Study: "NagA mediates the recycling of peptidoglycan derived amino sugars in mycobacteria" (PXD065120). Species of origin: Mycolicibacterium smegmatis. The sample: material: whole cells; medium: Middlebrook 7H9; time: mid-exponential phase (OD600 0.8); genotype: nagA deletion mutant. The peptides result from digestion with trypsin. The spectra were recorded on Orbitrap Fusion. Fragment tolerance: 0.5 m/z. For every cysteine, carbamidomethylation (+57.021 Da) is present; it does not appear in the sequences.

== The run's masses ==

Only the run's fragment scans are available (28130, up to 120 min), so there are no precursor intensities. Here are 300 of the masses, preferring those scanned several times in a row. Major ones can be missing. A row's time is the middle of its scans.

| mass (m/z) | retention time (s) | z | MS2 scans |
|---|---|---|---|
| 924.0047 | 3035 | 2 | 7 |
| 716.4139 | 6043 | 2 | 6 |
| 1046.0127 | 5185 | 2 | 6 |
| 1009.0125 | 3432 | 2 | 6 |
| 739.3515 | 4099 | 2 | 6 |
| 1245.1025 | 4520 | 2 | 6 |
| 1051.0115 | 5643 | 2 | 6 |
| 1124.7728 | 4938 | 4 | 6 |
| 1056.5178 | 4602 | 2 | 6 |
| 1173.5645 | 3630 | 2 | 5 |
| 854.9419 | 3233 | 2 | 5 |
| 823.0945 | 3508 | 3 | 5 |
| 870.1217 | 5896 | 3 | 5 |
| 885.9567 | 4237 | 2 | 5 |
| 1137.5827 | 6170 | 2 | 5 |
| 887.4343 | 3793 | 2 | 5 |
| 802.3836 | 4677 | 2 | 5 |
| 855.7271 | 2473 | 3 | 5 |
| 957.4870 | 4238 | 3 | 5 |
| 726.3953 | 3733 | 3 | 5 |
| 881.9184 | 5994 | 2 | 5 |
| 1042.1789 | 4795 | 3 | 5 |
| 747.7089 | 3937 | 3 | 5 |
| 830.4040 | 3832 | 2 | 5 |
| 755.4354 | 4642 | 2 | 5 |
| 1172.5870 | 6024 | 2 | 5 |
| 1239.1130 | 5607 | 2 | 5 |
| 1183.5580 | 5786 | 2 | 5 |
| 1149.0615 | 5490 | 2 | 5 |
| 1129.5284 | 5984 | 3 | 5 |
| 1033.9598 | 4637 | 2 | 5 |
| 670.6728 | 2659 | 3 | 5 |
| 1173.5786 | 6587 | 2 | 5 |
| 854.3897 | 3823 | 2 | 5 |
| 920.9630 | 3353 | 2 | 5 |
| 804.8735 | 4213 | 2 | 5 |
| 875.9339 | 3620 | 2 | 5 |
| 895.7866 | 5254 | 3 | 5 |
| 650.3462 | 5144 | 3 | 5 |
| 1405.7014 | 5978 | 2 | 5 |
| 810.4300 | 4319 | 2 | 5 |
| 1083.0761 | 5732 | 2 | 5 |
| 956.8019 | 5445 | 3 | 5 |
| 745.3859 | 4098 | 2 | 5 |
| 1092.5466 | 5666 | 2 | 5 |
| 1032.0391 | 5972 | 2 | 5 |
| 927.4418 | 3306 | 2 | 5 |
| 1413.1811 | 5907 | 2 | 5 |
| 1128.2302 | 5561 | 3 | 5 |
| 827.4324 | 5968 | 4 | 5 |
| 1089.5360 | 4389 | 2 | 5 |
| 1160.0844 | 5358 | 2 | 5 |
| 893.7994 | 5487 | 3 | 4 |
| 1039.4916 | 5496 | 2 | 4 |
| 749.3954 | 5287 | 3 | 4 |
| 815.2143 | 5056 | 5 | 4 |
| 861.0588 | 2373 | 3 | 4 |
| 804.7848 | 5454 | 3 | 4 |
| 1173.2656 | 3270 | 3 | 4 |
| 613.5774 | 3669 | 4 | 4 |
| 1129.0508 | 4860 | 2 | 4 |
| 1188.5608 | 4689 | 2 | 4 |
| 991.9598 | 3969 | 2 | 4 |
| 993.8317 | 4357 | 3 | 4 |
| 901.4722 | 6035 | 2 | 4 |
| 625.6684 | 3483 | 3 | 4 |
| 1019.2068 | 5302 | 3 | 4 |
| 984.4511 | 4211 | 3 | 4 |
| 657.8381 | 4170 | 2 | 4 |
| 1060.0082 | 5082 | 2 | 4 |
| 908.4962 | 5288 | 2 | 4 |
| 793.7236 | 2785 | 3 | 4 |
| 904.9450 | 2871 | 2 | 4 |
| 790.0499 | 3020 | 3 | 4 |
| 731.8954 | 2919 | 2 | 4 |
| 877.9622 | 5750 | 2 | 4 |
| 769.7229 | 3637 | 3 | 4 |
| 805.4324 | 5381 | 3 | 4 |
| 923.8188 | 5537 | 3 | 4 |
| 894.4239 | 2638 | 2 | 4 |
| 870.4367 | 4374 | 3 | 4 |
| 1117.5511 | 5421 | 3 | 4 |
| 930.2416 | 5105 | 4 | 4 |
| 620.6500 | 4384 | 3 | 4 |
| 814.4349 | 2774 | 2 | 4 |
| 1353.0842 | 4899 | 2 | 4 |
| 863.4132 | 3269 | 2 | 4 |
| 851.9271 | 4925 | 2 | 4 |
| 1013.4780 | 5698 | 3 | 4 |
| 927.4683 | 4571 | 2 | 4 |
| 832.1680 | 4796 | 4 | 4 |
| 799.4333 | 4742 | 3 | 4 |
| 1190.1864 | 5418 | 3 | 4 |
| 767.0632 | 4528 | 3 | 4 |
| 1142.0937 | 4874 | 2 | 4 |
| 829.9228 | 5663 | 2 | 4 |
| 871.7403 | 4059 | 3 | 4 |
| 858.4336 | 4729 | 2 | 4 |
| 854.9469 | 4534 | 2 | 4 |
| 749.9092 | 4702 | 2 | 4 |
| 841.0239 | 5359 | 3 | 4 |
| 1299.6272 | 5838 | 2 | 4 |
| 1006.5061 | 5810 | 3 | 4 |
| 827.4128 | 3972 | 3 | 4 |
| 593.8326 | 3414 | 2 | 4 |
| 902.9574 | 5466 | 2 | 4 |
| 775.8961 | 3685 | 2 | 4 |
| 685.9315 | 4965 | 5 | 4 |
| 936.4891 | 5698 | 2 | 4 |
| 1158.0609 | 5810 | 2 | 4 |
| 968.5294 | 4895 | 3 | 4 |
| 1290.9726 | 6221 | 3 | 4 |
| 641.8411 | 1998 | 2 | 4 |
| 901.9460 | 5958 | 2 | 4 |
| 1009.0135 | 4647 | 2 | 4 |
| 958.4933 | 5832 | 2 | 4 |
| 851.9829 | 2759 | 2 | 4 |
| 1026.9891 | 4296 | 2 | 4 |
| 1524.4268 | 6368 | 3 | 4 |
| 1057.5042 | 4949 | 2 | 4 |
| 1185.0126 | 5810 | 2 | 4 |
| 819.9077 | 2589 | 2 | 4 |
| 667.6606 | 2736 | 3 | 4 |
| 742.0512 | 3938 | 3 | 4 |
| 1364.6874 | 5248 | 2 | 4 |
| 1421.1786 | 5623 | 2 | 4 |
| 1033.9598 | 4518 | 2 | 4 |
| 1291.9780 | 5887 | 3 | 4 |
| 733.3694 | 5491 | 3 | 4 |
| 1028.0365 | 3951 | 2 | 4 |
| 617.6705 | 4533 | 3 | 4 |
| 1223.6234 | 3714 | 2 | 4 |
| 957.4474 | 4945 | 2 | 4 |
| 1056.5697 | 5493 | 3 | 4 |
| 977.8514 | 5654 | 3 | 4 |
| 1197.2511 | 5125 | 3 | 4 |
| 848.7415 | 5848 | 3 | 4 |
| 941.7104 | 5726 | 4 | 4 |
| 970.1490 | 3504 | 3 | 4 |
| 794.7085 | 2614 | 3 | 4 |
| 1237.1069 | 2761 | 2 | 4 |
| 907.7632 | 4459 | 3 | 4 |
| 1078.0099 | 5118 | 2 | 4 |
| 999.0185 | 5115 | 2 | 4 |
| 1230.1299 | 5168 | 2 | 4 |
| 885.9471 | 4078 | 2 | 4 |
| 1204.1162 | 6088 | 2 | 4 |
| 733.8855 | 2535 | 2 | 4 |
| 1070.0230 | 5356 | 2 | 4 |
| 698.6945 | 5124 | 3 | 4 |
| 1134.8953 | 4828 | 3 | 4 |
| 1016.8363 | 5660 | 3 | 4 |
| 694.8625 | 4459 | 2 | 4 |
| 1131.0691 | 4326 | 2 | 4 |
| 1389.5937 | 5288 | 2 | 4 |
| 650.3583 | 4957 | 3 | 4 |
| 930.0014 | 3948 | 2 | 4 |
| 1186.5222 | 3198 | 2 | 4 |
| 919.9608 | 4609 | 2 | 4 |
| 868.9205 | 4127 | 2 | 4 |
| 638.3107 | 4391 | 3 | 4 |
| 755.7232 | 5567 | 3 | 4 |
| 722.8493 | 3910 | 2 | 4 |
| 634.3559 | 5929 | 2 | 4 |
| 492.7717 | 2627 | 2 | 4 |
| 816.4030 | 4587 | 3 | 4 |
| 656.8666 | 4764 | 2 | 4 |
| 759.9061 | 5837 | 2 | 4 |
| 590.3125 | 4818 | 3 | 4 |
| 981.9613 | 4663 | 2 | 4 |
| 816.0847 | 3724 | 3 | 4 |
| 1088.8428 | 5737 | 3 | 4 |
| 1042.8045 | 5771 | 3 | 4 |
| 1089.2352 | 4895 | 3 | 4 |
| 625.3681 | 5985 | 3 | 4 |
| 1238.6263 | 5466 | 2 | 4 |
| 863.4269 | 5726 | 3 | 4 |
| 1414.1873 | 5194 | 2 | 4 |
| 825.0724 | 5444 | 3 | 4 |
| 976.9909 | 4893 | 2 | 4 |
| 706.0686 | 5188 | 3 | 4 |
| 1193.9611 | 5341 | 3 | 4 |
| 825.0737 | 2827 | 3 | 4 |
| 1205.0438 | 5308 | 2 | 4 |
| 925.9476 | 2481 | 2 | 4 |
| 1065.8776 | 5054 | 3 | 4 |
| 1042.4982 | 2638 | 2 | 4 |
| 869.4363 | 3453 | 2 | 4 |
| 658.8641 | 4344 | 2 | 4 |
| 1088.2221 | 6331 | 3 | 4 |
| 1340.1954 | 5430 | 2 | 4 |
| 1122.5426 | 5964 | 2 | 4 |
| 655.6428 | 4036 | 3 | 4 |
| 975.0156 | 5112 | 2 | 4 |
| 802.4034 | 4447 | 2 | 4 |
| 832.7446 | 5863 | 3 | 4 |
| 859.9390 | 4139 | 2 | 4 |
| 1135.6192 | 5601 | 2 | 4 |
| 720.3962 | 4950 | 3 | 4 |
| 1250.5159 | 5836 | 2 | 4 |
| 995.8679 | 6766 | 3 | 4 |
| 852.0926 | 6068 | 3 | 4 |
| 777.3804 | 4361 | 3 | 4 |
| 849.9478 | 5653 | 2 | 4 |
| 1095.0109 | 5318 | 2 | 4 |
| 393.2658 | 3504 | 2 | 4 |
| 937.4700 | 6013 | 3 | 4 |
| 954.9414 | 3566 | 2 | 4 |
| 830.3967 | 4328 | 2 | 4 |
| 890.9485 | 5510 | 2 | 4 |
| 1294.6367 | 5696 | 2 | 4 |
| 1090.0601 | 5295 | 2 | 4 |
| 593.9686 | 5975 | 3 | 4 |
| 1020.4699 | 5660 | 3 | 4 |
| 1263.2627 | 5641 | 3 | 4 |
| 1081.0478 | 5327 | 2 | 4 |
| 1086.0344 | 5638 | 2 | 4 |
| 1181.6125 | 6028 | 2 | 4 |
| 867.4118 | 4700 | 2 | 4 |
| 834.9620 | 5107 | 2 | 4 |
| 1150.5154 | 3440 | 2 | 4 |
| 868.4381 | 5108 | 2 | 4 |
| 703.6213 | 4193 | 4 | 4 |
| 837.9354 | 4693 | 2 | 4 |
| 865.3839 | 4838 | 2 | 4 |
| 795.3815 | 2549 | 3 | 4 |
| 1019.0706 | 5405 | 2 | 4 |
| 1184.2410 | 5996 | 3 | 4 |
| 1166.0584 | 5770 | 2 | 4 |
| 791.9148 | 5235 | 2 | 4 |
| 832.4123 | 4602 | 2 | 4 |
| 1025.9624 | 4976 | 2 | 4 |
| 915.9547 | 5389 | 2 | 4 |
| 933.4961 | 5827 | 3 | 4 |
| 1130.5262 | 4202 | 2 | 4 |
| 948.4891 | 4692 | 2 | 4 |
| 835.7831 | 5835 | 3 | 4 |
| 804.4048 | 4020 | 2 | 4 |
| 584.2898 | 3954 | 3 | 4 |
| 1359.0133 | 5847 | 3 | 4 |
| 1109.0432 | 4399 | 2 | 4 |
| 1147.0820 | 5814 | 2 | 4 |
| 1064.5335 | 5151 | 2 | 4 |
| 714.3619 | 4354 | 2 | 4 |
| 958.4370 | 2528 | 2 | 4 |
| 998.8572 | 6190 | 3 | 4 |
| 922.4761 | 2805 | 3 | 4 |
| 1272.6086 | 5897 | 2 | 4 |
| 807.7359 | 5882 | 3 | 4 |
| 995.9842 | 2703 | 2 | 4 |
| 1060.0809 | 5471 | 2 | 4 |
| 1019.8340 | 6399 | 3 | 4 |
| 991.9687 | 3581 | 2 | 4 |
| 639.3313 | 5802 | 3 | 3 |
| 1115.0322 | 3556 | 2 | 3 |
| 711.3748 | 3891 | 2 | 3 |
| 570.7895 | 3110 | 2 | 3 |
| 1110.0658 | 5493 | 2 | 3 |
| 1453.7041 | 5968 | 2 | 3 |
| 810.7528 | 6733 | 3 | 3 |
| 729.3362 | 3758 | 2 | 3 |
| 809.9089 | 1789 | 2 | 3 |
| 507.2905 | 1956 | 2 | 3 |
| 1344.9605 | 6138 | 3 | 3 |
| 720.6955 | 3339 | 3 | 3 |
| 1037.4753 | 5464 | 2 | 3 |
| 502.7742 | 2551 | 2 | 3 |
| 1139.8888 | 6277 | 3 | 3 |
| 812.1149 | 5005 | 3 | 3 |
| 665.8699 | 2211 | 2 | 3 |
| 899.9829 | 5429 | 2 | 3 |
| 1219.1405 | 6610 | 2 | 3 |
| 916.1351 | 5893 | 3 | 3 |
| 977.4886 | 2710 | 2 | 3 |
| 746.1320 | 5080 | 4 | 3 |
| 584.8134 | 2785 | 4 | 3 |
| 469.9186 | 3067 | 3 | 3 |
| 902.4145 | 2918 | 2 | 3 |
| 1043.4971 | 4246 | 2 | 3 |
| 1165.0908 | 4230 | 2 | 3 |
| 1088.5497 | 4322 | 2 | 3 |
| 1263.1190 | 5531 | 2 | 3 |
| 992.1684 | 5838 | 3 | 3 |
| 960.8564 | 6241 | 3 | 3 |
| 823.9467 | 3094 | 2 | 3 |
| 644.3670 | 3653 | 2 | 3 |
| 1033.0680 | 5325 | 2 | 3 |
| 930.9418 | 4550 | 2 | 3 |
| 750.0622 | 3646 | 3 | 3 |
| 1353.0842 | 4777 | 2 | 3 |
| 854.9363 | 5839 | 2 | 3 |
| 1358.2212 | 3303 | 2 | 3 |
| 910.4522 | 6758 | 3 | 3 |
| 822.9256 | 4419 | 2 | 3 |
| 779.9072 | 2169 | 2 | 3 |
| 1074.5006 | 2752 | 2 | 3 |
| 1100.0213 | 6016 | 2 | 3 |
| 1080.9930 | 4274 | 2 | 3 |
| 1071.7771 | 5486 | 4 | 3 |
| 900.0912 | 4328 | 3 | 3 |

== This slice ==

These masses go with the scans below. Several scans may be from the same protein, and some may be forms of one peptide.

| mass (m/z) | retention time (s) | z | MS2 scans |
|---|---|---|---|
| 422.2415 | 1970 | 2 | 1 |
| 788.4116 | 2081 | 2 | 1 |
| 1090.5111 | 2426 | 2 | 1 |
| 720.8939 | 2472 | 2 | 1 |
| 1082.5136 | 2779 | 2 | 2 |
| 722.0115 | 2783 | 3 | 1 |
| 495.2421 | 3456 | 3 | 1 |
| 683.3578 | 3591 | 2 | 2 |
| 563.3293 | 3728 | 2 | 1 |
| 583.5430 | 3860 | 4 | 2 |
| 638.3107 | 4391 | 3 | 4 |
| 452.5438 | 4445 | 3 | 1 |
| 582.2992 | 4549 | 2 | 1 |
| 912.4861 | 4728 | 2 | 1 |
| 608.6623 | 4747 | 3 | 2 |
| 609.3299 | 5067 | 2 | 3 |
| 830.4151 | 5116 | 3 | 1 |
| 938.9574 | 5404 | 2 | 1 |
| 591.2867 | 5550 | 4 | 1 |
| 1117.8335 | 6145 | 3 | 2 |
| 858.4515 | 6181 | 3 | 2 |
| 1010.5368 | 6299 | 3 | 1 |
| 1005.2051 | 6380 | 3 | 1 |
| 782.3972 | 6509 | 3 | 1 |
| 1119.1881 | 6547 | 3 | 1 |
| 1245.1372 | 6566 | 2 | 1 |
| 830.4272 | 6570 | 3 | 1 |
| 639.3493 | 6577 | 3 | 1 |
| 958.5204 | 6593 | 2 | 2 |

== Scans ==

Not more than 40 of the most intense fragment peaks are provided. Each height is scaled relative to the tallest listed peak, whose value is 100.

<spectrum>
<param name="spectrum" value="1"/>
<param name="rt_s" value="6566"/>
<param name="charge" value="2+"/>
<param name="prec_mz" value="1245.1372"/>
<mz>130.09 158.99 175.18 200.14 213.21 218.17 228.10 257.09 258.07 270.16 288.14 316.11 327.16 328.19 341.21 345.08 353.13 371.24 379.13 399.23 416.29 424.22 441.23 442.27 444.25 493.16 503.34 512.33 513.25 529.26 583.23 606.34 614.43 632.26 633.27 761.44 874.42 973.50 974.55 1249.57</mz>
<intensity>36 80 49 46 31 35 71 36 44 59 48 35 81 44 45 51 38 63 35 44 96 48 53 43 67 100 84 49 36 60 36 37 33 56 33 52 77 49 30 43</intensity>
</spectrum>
Rank 1: WTGVLAQQLGADFEVIEEGLSAR
Conf.: very likely
Protein: Lipolytic enzyme, G-D-S-L (MSMEG_6317, A0R5U7)
Fragment matches:
175.18,y1
228.10,y2-H2O
270.16,b2-H2O
288.14,b2
327.16,b3-H2O
345.08,b3
444.25,b4
503.34,y5
632.26,y6
761.44,y7
874.42,y8
973.50,y9
974.55,y9 isotope
1249.57,y11

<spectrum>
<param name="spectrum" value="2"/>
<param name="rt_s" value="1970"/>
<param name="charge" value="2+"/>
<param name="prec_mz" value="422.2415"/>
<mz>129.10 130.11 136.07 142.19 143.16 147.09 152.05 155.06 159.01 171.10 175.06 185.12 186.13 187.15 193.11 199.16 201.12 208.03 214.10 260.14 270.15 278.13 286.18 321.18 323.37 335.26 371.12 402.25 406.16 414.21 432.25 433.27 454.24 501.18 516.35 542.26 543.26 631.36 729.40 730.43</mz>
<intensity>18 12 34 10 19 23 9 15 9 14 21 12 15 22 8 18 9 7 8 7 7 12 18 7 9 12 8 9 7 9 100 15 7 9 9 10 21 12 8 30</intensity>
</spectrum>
Rank 1: LGLQPGMK
Conf.: near certain
Protein: Mycolic acid synthase (mmaA2, I7G9W3)
Fragment matches:
129.10,y1-H2O
143.16,a2
147.09,y1
171.10,b2
260.14,y2-H2O
278.13,y2
335.26,y3
432.25,y4
433.27,y4 isotope
543.26,y5-NH3
730.43,y7

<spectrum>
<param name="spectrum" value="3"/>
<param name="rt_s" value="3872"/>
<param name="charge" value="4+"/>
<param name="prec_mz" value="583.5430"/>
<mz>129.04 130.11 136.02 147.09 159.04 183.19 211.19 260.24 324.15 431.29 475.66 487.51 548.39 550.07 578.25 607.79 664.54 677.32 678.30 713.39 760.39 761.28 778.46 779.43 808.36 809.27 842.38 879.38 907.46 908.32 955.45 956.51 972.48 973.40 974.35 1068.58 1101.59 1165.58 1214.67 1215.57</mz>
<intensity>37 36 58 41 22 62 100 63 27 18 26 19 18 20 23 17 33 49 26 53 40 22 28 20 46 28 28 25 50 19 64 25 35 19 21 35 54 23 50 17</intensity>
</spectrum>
Rank 1: VYREETEPLLEYYRDDLK
Conf.: near certain
Protein: Adenylate kinase (adk, A0QSH8)
Fragment matches:
136.02,immonium Y
147.09,y1
260.24,y2
475.66,y11+++
548.39,b4
607.79,y9++
664.54,y10++
677.32,b5
678.30,b5 isotope
760.39,b6-H2O
761.28,b6-H2O isotope
778.46,b6
879.38,a7
907.46,b7
908.32,b7 isotope
955.45,y7-NH3
956.51,y7-NH3 isotope
972.48,y7
973.40,y7 isotope
1101.59,y8
1214.67,y9
1215.57,y9 isotope

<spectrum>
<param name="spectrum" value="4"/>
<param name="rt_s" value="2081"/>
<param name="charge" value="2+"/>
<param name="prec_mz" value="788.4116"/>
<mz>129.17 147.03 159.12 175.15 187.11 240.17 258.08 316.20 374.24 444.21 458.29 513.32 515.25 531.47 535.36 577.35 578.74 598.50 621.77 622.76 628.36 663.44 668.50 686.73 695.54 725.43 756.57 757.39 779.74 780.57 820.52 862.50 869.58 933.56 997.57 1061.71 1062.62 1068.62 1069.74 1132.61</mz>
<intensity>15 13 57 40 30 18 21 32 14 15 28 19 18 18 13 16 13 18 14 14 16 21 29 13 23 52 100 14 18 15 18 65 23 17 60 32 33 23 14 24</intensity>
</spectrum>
Rank 1: SVEQAGALKDM[Oxidation]LAAR
Conf.: near certain
Protein: Adenylate kinase (adk, A0QSH8)
Fragment matches:
159.12,a2
175.15,y1
187.11,b2
316.20,b3
444.21,b4
458.29,y8-H2O++
515.25,b5
531.47,y10++
577.35,y5
695.54,y13++
756.57,b8
757.39,b8 isotope
779.74,precursor-H2O++
820.52,y7
933.56,y8
1061.71,y10
1132.61,y11

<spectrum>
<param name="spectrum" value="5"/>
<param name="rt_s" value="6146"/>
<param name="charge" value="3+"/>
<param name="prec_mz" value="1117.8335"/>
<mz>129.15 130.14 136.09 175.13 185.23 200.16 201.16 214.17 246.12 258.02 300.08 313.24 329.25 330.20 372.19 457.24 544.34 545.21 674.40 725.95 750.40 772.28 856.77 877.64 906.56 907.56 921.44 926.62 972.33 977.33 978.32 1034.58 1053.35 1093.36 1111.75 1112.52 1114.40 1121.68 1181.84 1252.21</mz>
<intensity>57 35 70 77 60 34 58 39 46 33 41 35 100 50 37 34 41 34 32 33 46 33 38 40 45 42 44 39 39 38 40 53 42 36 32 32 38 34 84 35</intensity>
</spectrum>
Rank 1: GEAECAHWVAQQLEEVGYETEYVESGAPGR
Conf.: very likely
Protein: Peptidase M20 (MSMEG_4200, A0QZZ1)
Fragment matches:
136.09,immonium Y
175.13,y1
214.17,y2-H2O
258.02,b3
329.25,y3
457.24,y5
544.34,y6
772.28,y8

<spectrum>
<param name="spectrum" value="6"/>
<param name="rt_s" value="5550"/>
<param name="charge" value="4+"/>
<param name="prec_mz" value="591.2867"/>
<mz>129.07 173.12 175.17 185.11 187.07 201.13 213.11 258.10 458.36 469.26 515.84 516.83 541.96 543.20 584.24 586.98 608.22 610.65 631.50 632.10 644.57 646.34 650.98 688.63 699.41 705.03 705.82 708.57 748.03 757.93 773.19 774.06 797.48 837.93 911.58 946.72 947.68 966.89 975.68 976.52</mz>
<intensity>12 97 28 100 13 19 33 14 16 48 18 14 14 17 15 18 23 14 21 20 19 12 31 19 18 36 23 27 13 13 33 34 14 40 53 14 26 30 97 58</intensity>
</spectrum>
Rank 1: IVSIGAFEHFGADRYDDFFR
Conf.: near certain
Protein: Mycolic acid synthase (mmaA2, I7G9W3)
Fragment matches:
175.17,y1
185.11,a2
213.11,b2
469.26,y3
584.24,y4
586.98,precursor-H2O++++
608.22,y14+++
631.50,y10++
650.98,y16+++
688.63,y17+++ or b7
699.41,y5
705.03,y11++
773.19,y12++
837.93,y13++
911.58,y14++
947.68,b17++
975.68,y16++

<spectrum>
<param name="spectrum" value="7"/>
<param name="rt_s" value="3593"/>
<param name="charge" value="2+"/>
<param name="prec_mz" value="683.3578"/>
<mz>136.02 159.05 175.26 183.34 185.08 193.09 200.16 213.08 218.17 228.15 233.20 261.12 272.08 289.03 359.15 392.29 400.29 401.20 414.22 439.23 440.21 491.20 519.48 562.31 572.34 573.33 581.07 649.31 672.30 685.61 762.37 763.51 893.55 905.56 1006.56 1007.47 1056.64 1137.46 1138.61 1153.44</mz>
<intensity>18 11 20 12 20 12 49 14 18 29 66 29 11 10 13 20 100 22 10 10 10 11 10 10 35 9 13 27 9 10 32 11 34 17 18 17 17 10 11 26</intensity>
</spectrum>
Rank 1: IVPYMLSAGTDAK
Conf.: near certain
Protein: Peptidase M20 (MSMEG_4200, A0QZZ1)
Fragment matches:
136.02,immonium Y
185.08,a2
200.16,y2-H2O
213.08,b2
218.17,y2
491.20,y5
562.31,y6
649.31,y7
762.37,y8
763.51,y8 isotope
893.55,y9
1056.64,y10
1153.44,y11

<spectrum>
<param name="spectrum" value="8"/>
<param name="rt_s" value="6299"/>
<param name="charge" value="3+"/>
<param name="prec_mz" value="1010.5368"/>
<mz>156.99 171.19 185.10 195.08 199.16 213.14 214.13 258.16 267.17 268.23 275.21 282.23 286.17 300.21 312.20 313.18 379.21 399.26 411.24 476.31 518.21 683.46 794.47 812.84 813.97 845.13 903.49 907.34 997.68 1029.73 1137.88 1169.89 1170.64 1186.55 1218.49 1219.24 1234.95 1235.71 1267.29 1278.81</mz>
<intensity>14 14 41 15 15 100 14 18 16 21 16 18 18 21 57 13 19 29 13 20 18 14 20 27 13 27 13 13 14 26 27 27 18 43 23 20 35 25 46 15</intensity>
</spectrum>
Rank 1: VLVVSPPPLAPM[Oxidation]PHPWFQLIFEGGEQK
Conf.: very likely
Protein: Lipolytic enzyme, G-D-S-L (MSMEG_6317, A0R5U7)
Fragment matches:
185.10,a2
195.08,b2-H2O
213.14,b2
258.16,y2-NH3
275.21,y2
312.20,b3
411.24,b4
518.21,y5
794.47,y7
845.13,y22+++
907.34,y8
1169.89,y20++
1218.49,y21++

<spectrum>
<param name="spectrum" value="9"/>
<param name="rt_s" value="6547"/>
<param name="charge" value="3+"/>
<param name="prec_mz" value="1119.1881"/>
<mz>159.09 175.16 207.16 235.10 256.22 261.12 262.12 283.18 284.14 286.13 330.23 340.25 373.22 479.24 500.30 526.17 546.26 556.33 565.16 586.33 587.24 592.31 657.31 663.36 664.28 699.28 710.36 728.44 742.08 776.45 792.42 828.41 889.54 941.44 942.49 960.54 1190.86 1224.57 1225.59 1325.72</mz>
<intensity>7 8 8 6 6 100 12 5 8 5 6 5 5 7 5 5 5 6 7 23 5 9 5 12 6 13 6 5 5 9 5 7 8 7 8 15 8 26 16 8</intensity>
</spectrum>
Rank 1: LFLDPTQTYSCAYFERDDMTLEEAQLAK
Conf.: toss-up
Protein: Mycolic acid synthase (mmaA2, I7G9W3), if the peptide is right
Fragment matches:
261.12,b2
330.23,y6++
586.33,b5
587.24,b5 isotope
699.28,b12++
889.54,y15-H2O++

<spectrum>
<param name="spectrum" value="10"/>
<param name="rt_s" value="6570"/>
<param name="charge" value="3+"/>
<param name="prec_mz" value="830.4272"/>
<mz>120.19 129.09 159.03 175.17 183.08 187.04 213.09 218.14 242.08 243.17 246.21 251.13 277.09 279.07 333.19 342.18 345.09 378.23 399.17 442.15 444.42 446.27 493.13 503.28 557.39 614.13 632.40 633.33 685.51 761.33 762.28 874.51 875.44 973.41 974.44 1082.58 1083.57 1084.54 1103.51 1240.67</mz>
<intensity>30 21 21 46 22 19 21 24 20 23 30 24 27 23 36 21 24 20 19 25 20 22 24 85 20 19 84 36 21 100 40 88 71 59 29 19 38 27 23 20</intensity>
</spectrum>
The same neutral mass as scan 1, in a different charge state and at about the same time. Shared peaks include scan 1's b3, b4, y1, y5, y6, y7, y8 and y9.
Rank 1: WTGVLAQQLGADFEVIEEGLSAR
Conf.: near certain
Protein: Lipolytic enzyme, G-D-S-L (MSMEG_6317, A0R5U7)
Fragment matches:
120.19,immonium F
159.03,immonium W
175.17,y1
246.21,y2
333.19,y3
345.09,b3
444.42,b4
446.27,y4
503.28,y5
557.39,b5
632.40,y6
633.33,y6 isotope
685.51,b13-H2O++
761.33,y7
762.28,y7 isotope
874.51,y8
973.41,y9
974.44,y9 isotope
1240.67,b12

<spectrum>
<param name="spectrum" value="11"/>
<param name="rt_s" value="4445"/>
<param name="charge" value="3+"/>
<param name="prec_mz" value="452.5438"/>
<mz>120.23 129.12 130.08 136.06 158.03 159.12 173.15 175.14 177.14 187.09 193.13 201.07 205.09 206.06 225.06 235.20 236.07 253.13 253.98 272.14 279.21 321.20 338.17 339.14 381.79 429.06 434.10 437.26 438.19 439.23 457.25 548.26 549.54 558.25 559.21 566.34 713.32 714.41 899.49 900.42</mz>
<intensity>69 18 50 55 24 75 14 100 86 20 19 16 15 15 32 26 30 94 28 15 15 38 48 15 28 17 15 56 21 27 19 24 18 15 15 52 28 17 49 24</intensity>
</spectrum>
Rank 1: GFDHWFEVYR
Conf.: near certain
Protein: 3'-phosphoadenosine 5'-phosphosulfate sulfotransferase (PAPS reductase)/FAD synthetase (MSMEI_1210, I7G3E1)
Fragment matches:
120.23,immonium F
136.06,immonium Y
158.03,y1-NH3
159.12,immonium W
175.14,y1
177.14,a2
187.09,b2-H2O
205.09,b2
321.20,y2-NH3
338.17,y2
437.26,y3
438.19,y3 isotope
439.23,b4-H2O
457.25,b4
548.26,y4-H2O
566.34,y4
713.32,y5
899.49,y6
900.42,y6 isotope

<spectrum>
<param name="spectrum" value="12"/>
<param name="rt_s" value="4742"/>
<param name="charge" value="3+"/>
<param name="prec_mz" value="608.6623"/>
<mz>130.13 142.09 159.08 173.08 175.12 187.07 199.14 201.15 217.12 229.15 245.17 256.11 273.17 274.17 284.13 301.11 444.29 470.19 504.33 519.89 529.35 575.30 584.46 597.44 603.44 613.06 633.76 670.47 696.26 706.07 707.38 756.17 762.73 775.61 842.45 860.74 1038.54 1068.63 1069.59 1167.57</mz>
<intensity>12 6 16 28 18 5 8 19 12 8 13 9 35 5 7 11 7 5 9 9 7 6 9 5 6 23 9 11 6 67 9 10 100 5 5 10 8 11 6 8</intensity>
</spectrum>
Rank 1: TVLPFVEGGIDHDGVLR
Conf.: very likely
Protein: 3'-phosphoadenosine 5'-phosphosulfate sulfotransferase (PAPS reductase)/FAD synthetase (MSMEI_1210, I7G3E1)
Fragment matches:
173.08,a2
175.12,y1
201.15,b2
444.29,y4
504.33,y14+++
519.89,y10++
584.46,y11++
633.76,y12++ or b12++
696.26,y6
707.38,y13++
756.17,y14++
1038.54,y10
1167.57,y11

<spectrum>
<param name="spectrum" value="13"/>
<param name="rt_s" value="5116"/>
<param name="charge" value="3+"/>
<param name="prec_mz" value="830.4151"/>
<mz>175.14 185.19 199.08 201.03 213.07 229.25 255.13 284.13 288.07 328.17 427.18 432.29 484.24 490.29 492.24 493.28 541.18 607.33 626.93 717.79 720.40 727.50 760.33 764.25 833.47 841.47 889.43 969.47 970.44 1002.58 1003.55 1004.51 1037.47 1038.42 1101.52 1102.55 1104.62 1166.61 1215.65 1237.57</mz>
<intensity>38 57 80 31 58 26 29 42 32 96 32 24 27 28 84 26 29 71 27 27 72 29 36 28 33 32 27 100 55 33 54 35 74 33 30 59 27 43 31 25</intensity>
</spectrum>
Rank 1: LVEDRIDQPDAAEGFILDGYPR
Conf.: near certain
Protein: Adenylate kinase (adk, A0QSH8)
Fragment matches:
175.14,y1
185.19,a2
213.07,b2
229.25,b4++
255.13,y2-NH3
492.24,y4
493.28,y4 isotope
607.33,y5
626.93,b11++
717.79,b13-H2O++
720.40,y6
833.47,y7
841.47,b7
969.47,b8
970.44,b8 isotope
1037.47,y9
1038.42,y9 isotope
1166.61,y10
1237.57,y11

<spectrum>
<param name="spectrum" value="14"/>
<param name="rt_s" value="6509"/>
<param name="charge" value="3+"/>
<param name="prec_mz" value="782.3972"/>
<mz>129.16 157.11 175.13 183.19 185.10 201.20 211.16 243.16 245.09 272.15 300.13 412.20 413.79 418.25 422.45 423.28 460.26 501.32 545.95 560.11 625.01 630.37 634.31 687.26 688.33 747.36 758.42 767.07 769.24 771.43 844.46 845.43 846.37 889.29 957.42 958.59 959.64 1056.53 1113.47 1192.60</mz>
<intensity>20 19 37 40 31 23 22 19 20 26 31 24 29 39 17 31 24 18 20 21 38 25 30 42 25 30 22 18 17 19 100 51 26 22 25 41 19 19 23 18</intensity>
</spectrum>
Rank 1: AGAEDFVSGLGADVVLPLTDGWR
Conf.: very likely
Protein: Oxidoreductase, zinc-binding dehydrogenase family protein (MSMEG_0097, A0QNM5)
Fragment matches:
129.16,b2
157.11,y1-H2O
175.13,y1
418.25,y3
634.31,y5
747.36,y6
844.46,y7
845.43,y7 isotope
957.42,y8
1056.53,y9

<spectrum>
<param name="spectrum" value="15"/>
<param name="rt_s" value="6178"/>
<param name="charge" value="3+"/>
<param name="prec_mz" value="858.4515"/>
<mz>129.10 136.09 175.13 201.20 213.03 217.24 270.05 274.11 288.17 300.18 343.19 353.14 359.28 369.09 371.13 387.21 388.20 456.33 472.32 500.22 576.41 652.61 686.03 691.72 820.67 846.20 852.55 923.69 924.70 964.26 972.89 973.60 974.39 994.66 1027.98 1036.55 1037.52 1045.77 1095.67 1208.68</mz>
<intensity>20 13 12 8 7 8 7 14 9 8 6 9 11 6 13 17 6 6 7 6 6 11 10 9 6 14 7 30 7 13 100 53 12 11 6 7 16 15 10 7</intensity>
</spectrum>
Rank 1: LPDGTPFPTLYYLTHPALTAAASR
Conf.: very likely
Protein: Septum formation initiator subfamily protein, putative (MSMEG_5414, A0R3B7)
Fragment matches:
136.09,immonium Y
175.13,y1
387.21,y4-NH3
388.20,y4-NH3 isotope
456.33,a5
576.41,y6
852.55,precursor-H2O+++
923.69,y17++
994.66,y10
1036.55,y19-H2O++
1045.77,y19++
1095.67,y11
1208.68,y12

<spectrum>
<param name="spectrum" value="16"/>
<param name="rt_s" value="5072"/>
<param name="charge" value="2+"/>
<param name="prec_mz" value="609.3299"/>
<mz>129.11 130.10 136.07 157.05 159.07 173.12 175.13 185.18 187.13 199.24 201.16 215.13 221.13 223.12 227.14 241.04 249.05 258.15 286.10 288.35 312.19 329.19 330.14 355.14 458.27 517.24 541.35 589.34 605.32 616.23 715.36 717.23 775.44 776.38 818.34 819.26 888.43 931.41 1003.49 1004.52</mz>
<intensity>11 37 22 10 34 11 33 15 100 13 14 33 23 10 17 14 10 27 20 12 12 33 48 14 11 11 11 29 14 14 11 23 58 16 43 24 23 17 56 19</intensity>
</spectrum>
Rank 1: TLDIWAETLR
Conf.: near certain
Protein: Mycolic acid synthase (mmaA2, I7G9W3)
Fragment matches:
157.05,y1-H2O
159.07,immonium W
175.13,y1
187.13,a2
215.13,b2
312.19,b3-H2O
330.14,b3
589.34,y5
775.44,y6
776.38,y6 isotope
888.43,y7
1003.49,y8
1004.52,y8 isotope

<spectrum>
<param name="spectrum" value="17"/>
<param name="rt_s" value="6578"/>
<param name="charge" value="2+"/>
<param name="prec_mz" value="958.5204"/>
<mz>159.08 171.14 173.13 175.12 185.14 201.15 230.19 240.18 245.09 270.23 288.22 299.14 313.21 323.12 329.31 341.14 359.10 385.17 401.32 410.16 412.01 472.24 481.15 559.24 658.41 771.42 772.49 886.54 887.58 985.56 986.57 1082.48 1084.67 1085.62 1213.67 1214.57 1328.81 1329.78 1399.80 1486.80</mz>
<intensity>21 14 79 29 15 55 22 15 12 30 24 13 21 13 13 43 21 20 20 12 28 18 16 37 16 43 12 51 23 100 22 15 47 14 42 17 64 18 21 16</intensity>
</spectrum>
Rank 1: TVSAASADEVVDLVSALIR
Conf.: near certain
Protein: Peptidase M20 (MSMEG_4200, A0QZZ1)
Fragment matches:
173.13,a2
175.12,y1
201.15,b2
270.23,y2-H2O or b3-H2O
288.22,y2 or b3
341.14,b4-H2O
359.10,b4
401.32,y3
472.24,y4
559.24,y5
658.41,y6
771.42,y7
772.49,y7 isotope
886.54,y8
887.58,y8 isotope
985.56,y9
986.57,y9 isotope
1084.67,y10
1085.62,y10 isotope
1213.67,y11
1214.57,y11 isotope
1328.81,y12
1329.78,y12 isotope
1399.80,y13
1486.80,y14

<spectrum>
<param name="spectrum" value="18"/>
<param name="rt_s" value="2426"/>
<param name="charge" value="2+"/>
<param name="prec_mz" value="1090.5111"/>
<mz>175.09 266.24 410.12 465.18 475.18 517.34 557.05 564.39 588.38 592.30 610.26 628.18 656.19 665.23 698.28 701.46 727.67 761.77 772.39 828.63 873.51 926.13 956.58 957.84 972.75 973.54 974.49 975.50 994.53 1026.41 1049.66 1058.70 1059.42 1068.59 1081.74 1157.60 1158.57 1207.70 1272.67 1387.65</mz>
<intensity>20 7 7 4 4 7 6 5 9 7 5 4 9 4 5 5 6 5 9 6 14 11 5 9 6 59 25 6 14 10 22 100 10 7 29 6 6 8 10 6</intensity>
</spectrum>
Rank 1: AGHGSM[Oxidation]VHDDNAVTAIAGAVDR
Conf.: near certain
Protein: Peptidase M20 (MSMEG_4200, A0QZZ1)
Fragment matches:
175.09,y1
266.24,b3
410.12,b5
517.34,y5
557.05,b6
588.38,y6
656.19,b7
701.46,y7
772.39,y8
873.51,y9
957.84,y19++
972.75,y10
994.53,b21-H2O++
1026.41,y20++ or y11-NH3
1081.74,precursor-H2O++
1157.60,y12
1272.67,y13
1387.65,y14

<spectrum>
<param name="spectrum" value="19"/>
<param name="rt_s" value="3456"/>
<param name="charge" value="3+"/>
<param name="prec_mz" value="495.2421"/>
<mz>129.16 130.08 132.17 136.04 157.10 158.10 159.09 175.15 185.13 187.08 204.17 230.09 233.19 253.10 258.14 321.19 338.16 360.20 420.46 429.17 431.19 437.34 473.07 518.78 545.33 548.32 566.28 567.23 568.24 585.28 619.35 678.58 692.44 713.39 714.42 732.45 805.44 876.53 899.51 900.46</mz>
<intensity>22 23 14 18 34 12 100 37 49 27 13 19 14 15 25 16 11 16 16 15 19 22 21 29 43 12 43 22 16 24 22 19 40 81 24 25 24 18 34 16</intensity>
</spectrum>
Against scan 11, this peptide measures about 128.09 Da heavier. The peaks in common include scan 11's y1, y2, y3, y4, y5 and y6. Moved by the same mass: that scan's b4 to 585.28 (b5 here).
Rank 1: KGFDHWFEVYR
Conf.: near certain
Protein: 3'-phosphoadenosine 5'-phosphosulfate sulfotransferase (PAPS reductase)/FAD synthetase (MSMEI_1210, I7G3E1)
Fragment matches:
136.04,immonium Y
157.10,y1-H2O
159.09,immonium W
175.15,y1
258.14,b6+++
321.19,y2-NH3
338.16,y2
431.19,b4-NH3
437.34,y3
518.78,y7++
548.32,y4-H2O
566.28,y4
585.28,b5
678.58,y10++
713.39,y5
714.42,y5 isotope
899.51,y6

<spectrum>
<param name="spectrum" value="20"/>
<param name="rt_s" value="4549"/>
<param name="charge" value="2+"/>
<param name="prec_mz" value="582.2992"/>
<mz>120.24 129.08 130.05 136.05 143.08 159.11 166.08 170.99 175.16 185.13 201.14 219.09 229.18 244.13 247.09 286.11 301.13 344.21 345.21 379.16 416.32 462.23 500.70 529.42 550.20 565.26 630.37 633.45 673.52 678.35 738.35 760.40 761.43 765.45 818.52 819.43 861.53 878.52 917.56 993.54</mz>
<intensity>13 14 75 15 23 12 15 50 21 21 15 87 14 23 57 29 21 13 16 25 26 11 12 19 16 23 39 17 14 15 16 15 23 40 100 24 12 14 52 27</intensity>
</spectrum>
Rank 1: DMVGMTLAVAR
Conf.: near certain
Protein: Peptidase M20 (MSMEG_4200, A0QZZ1)
Fragment matches:
175.16,y1
219.09,a2
229.18,y2-NH3 or b2-H2O
247.09,b2
345.21,y3
416.32,y4
529.42,y5
630.37,y6
761.43,y7
818.52,y8
819.43,b8
917.56,y9

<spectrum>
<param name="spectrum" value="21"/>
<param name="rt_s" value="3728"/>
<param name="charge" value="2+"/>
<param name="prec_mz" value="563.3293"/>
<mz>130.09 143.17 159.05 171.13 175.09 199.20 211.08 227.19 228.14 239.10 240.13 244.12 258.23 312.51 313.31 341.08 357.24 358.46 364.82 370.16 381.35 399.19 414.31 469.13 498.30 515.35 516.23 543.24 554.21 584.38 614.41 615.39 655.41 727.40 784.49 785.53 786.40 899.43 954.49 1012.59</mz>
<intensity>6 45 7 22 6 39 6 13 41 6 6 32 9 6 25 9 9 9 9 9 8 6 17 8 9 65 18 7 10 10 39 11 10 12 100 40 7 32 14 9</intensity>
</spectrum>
Rank 1: ILDEAGIGLPK
Conf.: near certain
Protein: 3'-phosphoadenosine 5'-phosphosulfate sulfotransferase (PAPS reductase)/FAD synthetase (MSMEI_1210, I7G3E1)
Fragment matches:
130.09,y1-NH3
199.20,a2
227.19,b2
244.12,y2
357.24,y3
414.31,y4
554.21,precursor-H2O++
584.38,y6
655.41,y7
784.49,y8
785.53,y8 isotope
899.43,y9
1012.59,y10

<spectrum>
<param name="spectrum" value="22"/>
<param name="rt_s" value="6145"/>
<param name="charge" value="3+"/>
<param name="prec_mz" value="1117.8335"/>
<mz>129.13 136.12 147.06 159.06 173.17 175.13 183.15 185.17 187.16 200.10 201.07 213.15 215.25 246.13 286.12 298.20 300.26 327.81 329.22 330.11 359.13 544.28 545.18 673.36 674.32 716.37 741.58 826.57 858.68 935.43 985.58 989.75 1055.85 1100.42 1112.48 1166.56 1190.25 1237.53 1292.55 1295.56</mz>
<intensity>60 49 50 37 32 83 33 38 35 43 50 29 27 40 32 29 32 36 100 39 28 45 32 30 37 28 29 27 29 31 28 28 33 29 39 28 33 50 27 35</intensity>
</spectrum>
Same precursor as scan 5 and at about the same time. The peaks in common include that scan's y1, y3 and y6.
Rank 1: GEAECAHWVAQQLEEVGYETEYVESGAPGR
Conf.: toss-up
Protein: Peptidase M20 (MSMEG_4200, A0QZZ1), if the peptide is right
Fragment matches:
136.12,immonium Y
159.06,immonium W
175.13,y1
187.16,b2
215.25,y2-NH3
329.22,y3
359.13,a4
544.28,y6
673.36,y7
935.43,y9
1055.85,y28+++

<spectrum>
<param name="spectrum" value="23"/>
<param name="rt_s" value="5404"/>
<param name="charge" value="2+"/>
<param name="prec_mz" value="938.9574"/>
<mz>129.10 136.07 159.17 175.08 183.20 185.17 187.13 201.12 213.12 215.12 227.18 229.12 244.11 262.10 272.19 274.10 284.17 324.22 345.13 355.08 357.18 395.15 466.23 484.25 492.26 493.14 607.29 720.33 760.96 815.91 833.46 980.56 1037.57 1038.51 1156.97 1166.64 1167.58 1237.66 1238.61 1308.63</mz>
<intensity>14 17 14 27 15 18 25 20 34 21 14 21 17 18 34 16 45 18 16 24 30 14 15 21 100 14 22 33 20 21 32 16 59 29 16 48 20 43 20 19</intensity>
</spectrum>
Relative to scan 13, the neutral mass is about 612.32 Da lighter. The peaks in common include scan 13's y1, y4, y5, y6, y7, y9, y10 and y11. Shifted by that mass: scan 13's b7 to 229.12 (b2 here), b8 to 357.18 (b3 here).
Rank 1: IDQPDAAEGFILDGYPR
Conf.: near certain
Protein: Adenylate kinase (adk, A0QSH8)
Fragment matches:
136.07,immonium Y
175.08,y1
201.12,a2
229.12,b2
272.19,y2
357.18,b3
492.26,y4
493.14,y4 isotope
607.29,y5
720.33,y6
760.96,y14++
815.91,y15-H2O++
833.46,y7
980.56,y8
1037.57,y9
1038.51,y9 isotope
1166.64,y10
1167.58,y10 isotope
1237.66,y11
1238.61,y11 isotope
1308.63,y12

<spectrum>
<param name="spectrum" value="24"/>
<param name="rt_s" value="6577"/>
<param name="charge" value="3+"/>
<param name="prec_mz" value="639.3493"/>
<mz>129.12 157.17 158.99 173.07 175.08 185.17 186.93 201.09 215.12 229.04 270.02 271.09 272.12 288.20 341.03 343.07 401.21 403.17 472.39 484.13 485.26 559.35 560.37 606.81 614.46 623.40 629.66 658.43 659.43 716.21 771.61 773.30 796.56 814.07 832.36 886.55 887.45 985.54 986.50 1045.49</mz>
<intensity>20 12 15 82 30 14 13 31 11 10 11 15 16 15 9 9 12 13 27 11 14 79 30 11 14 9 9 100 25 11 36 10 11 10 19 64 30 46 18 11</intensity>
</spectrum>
Same neutral mass as scan 17, in a different charge state and at about the same time. Recurring here: scan 17's y1, y3, y4, y5, y6, y7, y8 and y9.
Rank 1: TVSAASADEVVDLVSALIR
Conf.: near certain
Protein: Peptidase M20 (MSMEG_4200, A0QZZ1)
Fragment matches:
157.17,y1-H2O
173.07,a2
175.08,y1
201.09,b2
288.20,y2 or b3
401.21,y3
472.39,y4
559.35,y5
560.37,y5 isotope
629.66,b13++
658.43,y6
659.43,y6 isotope
771.61,y7
832.36,b9
886.55,y8
887.45,y8 isotope
985.54,y9
986.50,y9 isotope

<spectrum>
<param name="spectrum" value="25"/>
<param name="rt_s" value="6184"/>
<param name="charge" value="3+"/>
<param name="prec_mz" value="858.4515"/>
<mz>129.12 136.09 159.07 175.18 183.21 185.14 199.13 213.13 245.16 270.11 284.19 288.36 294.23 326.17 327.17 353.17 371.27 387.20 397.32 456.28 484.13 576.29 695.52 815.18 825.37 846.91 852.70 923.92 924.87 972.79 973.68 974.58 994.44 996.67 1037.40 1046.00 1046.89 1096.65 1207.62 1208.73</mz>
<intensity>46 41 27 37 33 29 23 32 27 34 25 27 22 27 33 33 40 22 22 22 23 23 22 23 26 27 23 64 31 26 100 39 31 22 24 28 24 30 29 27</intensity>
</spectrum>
Same precursor as scan 15 and at about the same time. The peaks in common include that scan's y1, y6, y10, y17++ and y19++.
Rank 1: LPDGTPFPTLYYLTHPALTAAASR
Conf.: very likely
Protein: Septum formation initiator subfamily protein, putative (MSMEG_5414, A0R3B7)
Fragment matches:
136.09,immonium Y
175.18,y1
183.21,a2
245.16,y2-NH3
326.17,b3
387.20,y4-NH3
456.28,a5
484.13,b5
576.29,y6
825.37,b8
852.70,precursor-H2O+++
923.92,y17++
994.44,y10
1046.00,y19++

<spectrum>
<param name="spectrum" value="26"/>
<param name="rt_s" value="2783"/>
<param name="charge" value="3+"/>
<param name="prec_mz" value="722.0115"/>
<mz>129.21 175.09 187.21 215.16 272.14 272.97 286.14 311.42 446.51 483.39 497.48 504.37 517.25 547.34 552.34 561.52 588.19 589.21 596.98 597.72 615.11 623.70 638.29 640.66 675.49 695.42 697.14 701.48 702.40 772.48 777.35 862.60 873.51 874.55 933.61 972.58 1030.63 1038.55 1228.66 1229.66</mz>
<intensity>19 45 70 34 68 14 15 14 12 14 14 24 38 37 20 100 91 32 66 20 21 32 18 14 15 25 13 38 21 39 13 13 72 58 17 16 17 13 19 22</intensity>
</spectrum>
Against scan 18, the neutral mass is about 15.99 Da lighter. Shared peaks include scan 18's y1, y5, y6, y7, y8, y9 and y10.
Rank 1: AGHGSMVHDDNAVTAIAGAVDR
Conf.: near certain
Protein: Peptidase M20 (MSMEG_4200, A0QZZ1)
Fragment matches:
129.21,b2
175.09,y1
504.37,b10++
517.25,y5
552.34,b11-H2O++
561.52,b11++
588.19,y6
589.21,y6 isotope
596.98,b12++
615.11,y18+++
697.14,b14++
701.48,y7
702.40,y7 isotope
772.48,y8
777.35,b8
873.51,y9
972.58,y10

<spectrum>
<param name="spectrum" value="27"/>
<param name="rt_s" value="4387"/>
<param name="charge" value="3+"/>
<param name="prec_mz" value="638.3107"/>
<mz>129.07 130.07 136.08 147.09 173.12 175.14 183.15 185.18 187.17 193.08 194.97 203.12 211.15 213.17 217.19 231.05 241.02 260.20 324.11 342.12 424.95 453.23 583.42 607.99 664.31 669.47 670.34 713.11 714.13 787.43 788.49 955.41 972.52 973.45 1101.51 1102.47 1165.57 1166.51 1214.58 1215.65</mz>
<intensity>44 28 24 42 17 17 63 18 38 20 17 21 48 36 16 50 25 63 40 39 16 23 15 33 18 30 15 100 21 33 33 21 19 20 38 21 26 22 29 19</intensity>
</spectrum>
Compared with scan 3, this peptide measures about 418.23 Da lighter. The peaks in common include that scan's y1, y2, y7, y8, y9, y9++ and y10++.
Rank 1: EETEPLLEYYRDDLK
Conf.: near certain
Protein: Adenylate kinase (adk, A0QSH8)
Fragment matches:
129.07,y1-H2O
136.08,immonium Y
147.09,y1
231.05,a2
241.02,b2-H2O
260.20,y2
342.12,b3-H2O
607.99,y9++
664.31,y10++
713.11,y11++
955.41,y7-NH3
972.52,y7
1101.51,y8
1102.47,y8 isotope
1214.58,y9
1215.65,y9 isotope

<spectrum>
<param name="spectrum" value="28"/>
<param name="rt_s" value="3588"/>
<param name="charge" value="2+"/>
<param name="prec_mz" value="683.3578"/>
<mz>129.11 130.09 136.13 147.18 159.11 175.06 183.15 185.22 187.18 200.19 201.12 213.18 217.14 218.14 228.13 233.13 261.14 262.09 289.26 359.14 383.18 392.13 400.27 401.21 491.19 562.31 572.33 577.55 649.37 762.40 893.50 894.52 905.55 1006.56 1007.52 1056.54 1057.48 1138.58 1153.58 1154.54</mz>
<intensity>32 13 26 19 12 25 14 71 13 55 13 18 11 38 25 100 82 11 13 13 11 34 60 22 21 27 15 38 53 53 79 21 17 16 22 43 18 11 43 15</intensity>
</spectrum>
The same precursor as scan 7 and at about the same time. The peaks in common include that scan's y2, y5, y6, y7, y8, y9, y10 and y11.
Rank 1: IVPYMLSAGTDAK
Conf.: near certain
Protein: Peptidase M20 (MSMEG_4200, A0QZZ1)
Fragment matches:
129.11,y1-H2O
136.13,immonium Y
147.18,y1
185.22,a2
200.19,y2-H2O
213.18,b2
218.14,y2
491.19,y5
562.31,y6
577.55,y11++
649.37,y7
762.40,y8
893.50,y9
894.52,y9 isotope
1056.54,y10
1057.48,y10 isotope
1153.58,y11
1154.54,y11 isotope

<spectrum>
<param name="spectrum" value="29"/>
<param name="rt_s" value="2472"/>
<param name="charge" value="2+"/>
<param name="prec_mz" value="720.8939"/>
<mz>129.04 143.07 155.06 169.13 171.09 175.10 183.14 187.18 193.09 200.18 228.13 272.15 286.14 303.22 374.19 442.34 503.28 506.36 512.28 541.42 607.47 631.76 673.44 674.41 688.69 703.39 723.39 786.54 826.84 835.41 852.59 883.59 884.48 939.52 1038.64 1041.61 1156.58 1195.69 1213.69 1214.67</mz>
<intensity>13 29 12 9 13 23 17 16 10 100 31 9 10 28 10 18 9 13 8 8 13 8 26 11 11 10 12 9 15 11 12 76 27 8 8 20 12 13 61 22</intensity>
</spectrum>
Rank 1: NIGDGTPLGLEAKR
Conf.: near certain
Protein: Adenylate kinase (adk, A0QSH8)
Fragment matches:
175.10,y1
200.18,a2
228.13,b2
286.14,y2-NH3
303.22,y2
374.19,y3
442.34,y8++
503.28,y4
607.47,y12++
673.44,y6
674.41,y6 isotope
786.54,y7
883.59,y8
884.48,y8 isotope
1041.61,y10
1156.58,y11
1195.69,y12-H2O
1213.69,y12
1214.67,y12 isotope

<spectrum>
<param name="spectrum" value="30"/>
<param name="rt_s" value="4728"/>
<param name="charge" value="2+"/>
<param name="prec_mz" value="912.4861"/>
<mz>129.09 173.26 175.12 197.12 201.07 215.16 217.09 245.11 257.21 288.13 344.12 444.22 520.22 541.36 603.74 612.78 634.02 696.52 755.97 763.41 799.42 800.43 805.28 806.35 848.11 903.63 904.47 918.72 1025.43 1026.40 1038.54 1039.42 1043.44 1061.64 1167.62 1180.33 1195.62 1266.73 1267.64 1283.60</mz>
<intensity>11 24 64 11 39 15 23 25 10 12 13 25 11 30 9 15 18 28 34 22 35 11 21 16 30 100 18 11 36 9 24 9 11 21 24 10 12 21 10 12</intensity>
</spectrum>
Same neutral mass as scan 12, in a different charge state and at about the same time. Recurring here: that scan's b2, y1, y4, y6, y10, y11 and y14++.
Rank 1: TVLPFVEGGIDHDGVLR
Conf.: near certain
Protein: 3'-phosphoadenosine 5'-phosphosulfate sulfotransferase (PAPS reductase)/FAD synthetase (MSMEI_1210, I7G3E1)
Fragment matches:
173.26,a2
175.12,y1
201.07,b2
288.13,y2
444.22,y4
634.02,y12++
696.52,y6
755.97,y14++
903.63,precursor-H2O++
1038.54,y10
1039.42,y10 isotope
1167.62,y11
1266.73,y12
1267.64,y12 isotope

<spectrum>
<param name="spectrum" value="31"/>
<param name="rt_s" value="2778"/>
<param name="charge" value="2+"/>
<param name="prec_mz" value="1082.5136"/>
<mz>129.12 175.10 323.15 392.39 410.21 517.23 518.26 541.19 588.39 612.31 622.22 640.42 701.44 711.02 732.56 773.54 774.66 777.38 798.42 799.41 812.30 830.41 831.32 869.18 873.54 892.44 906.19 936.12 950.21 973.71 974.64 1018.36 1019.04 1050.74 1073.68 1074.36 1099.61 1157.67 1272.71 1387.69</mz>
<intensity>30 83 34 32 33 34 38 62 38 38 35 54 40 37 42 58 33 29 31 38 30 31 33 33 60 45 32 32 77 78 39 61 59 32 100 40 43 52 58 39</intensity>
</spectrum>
Same neutral mass as scan 26, in a different charge state and at about the same time. The peaks in common include scan 26's b2, b8, y1, y5, y6, y7 and y9.
Rank 1: AGHGSMVHDDNAVTAIAGAVDR
Conf.: near certain
Protein: Peptidase M20 (MSMEG_4200, A0QZZ1)
Fragment matches:
129.12,b2
175.10,y1
323.15,b4
410.21,b5
517.23,y5
541.19,b6
588.39,y6
612.31,a7
622.22,b7-H2O
640.42,b7
701.44,y7
732.56,b15++
777.38,b8
812.30,y16++
873.54,y9
892.44,b9
950.21,y19++
1073.68,precursor-H2O++
1157.67,y12
1272.71,y13
1387.69,y14

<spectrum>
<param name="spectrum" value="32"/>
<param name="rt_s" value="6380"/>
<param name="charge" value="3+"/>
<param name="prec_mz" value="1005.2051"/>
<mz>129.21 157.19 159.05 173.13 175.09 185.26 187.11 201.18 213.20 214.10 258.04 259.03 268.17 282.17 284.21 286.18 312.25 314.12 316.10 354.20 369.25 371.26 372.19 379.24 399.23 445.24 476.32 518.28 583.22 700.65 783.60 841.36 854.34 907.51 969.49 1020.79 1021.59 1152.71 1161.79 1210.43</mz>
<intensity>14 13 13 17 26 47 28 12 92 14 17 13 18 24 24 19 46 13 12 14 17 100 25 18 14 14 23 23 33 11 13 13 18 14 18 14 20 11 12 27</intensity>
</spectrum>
Against scan 8, this peptide measures about 16.00 Da lighter. The peaks in common include that scan's b2, b3, y5 and y8. Shifted by that mass, divided by the ion's charge: scan 8's y20++ to 1161.79, y21++ to 1210.43.
Rank 1: VLVVSPPPLAPMPHPWFQLIFEGGEQK
Conf.: very likely
Protein: Lipolytic enzyme, G-D-S-L (MSMEG_6317, A0R5U7)
Fragment matches:
159.05,immonium W
185.26,a2
213.20,b2
284.21,a3
312.25,b3
518.28,y5
907.51,y8
1020.79,y9 or y17++
1152.71,y20-H2O++
1161.79,y20++
1210.43,y21++

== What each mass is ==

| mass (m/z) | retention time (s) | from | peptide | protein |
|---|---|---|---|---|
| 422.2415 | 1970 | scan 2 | LGLQPGMK | mmaA2 |
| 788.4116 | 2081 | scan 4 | SVEQAGALKDM[Oxidation]LAAR | adk |
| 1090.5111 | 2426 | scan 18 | AGHGSM[Oxidation]VHDDNAVTAIAGAVDR | Peptidase M20 (A0QZZ1) |
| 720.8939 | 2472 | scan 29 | NIGDGTPLGLEAKR | adk |
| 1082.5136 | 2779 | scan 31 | AGHGSMVHDDNAVTAIAGAVDR | Peptidase M20 (A0QZZ1) |
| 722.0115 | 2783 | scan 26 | AGHGSMVHDDNAVTAIAGAVDR | Peptidase M20 (A0QZZ1) |
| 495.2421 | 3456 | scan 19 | KGFDHWFEVYR | 3'-phosphoadenosine 5'-phosphosulfate sulfotransferase (PAPS reductase)/FAD synthetase (I7G3E1) |
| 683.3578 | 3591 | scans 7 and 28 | IVPYMLSAGTDAK | Peptidase M20 (A0QZZ1) |
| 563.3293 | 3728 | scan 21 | ILDEAGIGLPK | 3'-phosphoadenosine 5'-phosphosulfate sulfotransferase (PAPS reductase)/FAD synthetase (I7G3E1) |
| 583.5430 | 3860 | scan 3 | VYREETEPLLEYYRDDLK | adk |
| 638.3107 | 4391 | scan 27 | EETEPLLEYYRDDLK | adk |
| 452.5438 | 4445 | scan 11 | GFDHWFEVYR | 3'-phosphoadenosine 5'-phosphosulfate sulfotransferase (PAPS reductase)/FAD synthetase (I7G3E1) |
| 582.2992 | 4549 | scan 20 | DMVGMTLAVAR | Peptidase M20 (A0QZZ1) |
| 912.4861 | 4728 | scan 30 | TVLPFVEGGIDHDGVLR | 3'-phosphoadenosine 5'-phosphosulfate sulfotransferase (PAPS reductase)/FAD synthetase (I7G3E1) |
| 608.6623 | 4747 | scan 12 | TVLPFVEGGIDHDGVLR | 3'-phosphoadenosine 5'-phosphosulfate sulfotransferase (PAPS reductase)/FAD synthetase (I7G3E1) |
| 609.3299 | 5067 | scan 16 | TLDIWAETLR | mmaA2 |
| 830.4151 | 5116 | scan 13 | LVEDRIDQPDAAEGFILDGYPR | adk |
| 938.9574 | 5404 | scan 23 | IDQPDAAEGFILDGYPR | adk |
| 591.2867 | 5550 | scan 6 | IVSIGAFEHFGADRYDDFFR | mmaA2 |
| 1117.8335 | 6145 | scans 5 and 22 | GEAECAHWVAQQLEEVGYETEYVESGAPGR | Peptidase M20 (A0QZZ1) |
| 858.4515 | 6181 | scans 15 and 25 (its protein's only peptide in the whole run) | LPDGTPFPTLYYLTHPALTAAASR | Septum formation initiator subfamily protein, putative (A0R3B7) (rests on one peptide) |
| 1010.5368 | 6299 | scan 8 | VLVVSPPPLAPM[Oxidation]PHPWFQLIFEGGEQK | Lipolytic enzyme, G-D-S-L (A0R5U7) |
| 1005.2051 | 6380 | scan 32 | VLVVSPPPLAPMPHPWFQLIFEGGEQK | Lipolytic enzyme, G-D-S-L (A0R5U7) |
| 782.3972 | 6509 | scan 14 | AGAEDFVSGLGADVVLPLTDGWR | Oxidoreductase, zinc-binding dehydrogenase family protein (A0QNM5) |
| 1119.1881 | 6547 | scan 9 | LFLDPTQTYSCAYFERDDMTLEEAQLAK (uncertain) | mmaA2, if the peptide is right |
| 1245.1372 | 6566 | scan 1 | WTGVLAQQLGADFEVIEEGLSAR | Lipolytic enzyme, G-D-S-L (A0R5U7) |
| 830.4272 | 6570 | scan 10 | WTGVLAQQLGADFEVIEEGLSAR | Lipolytic enzyme, G-D-S-L (A0R5U7) |
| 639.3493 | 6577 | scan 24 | TVSAASADEVVDLVSALIR | Peptidase M20 (A0QZZ1) |
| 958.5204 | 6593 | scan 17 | TVSAASADEVVDLVSALIR | Peptidase M20 (A0QZZ1) |

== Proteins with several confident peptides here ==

- Scans 1, 8, 10 and 32: 2 peptides of Lipolytic enzyme, G-D-S-L (MSMEG_6317, A0R5U7). These scans cover residues 34-56 and 134-160 of its 216 residues.
- Scans 2, 6 and 16: 3 peptides of Mycolic acid synthase (mmaA2, I7G9W3). These scans cover residues 66-73, 139-158 and 241-250 of its 294 residues. Scan 9 may belong here too.
- Scans 3, 4, 13, 23, 27 and 29: 6 peptides of Adenylate kinase (adk, A0QSH8). These scans cover residues 38-51, 67-103 and 143-160 of its 181 residues.
- Scans 5, 7, 17, 18, 20, 24, 26, 28 and 31: 5 peptides of Peptidase M20 (MSMEG_4200, A0QZZ1). These scans cover residues 2-20, 34-63, 120-130, 218-239 and 379-391 of its 444 residues. Scan 22 may belong here too.
- Scans 11, 12, 19, 21 and 30: 4 peptides of 3'-phosphoadenosine 5'-phosphosulfate sulfotransferase (PAPS reductase)/FAD synthetase (MSMEI_1210, I7G3E1). These scans cover residues 87-97 and 151-178 of its 302 residues.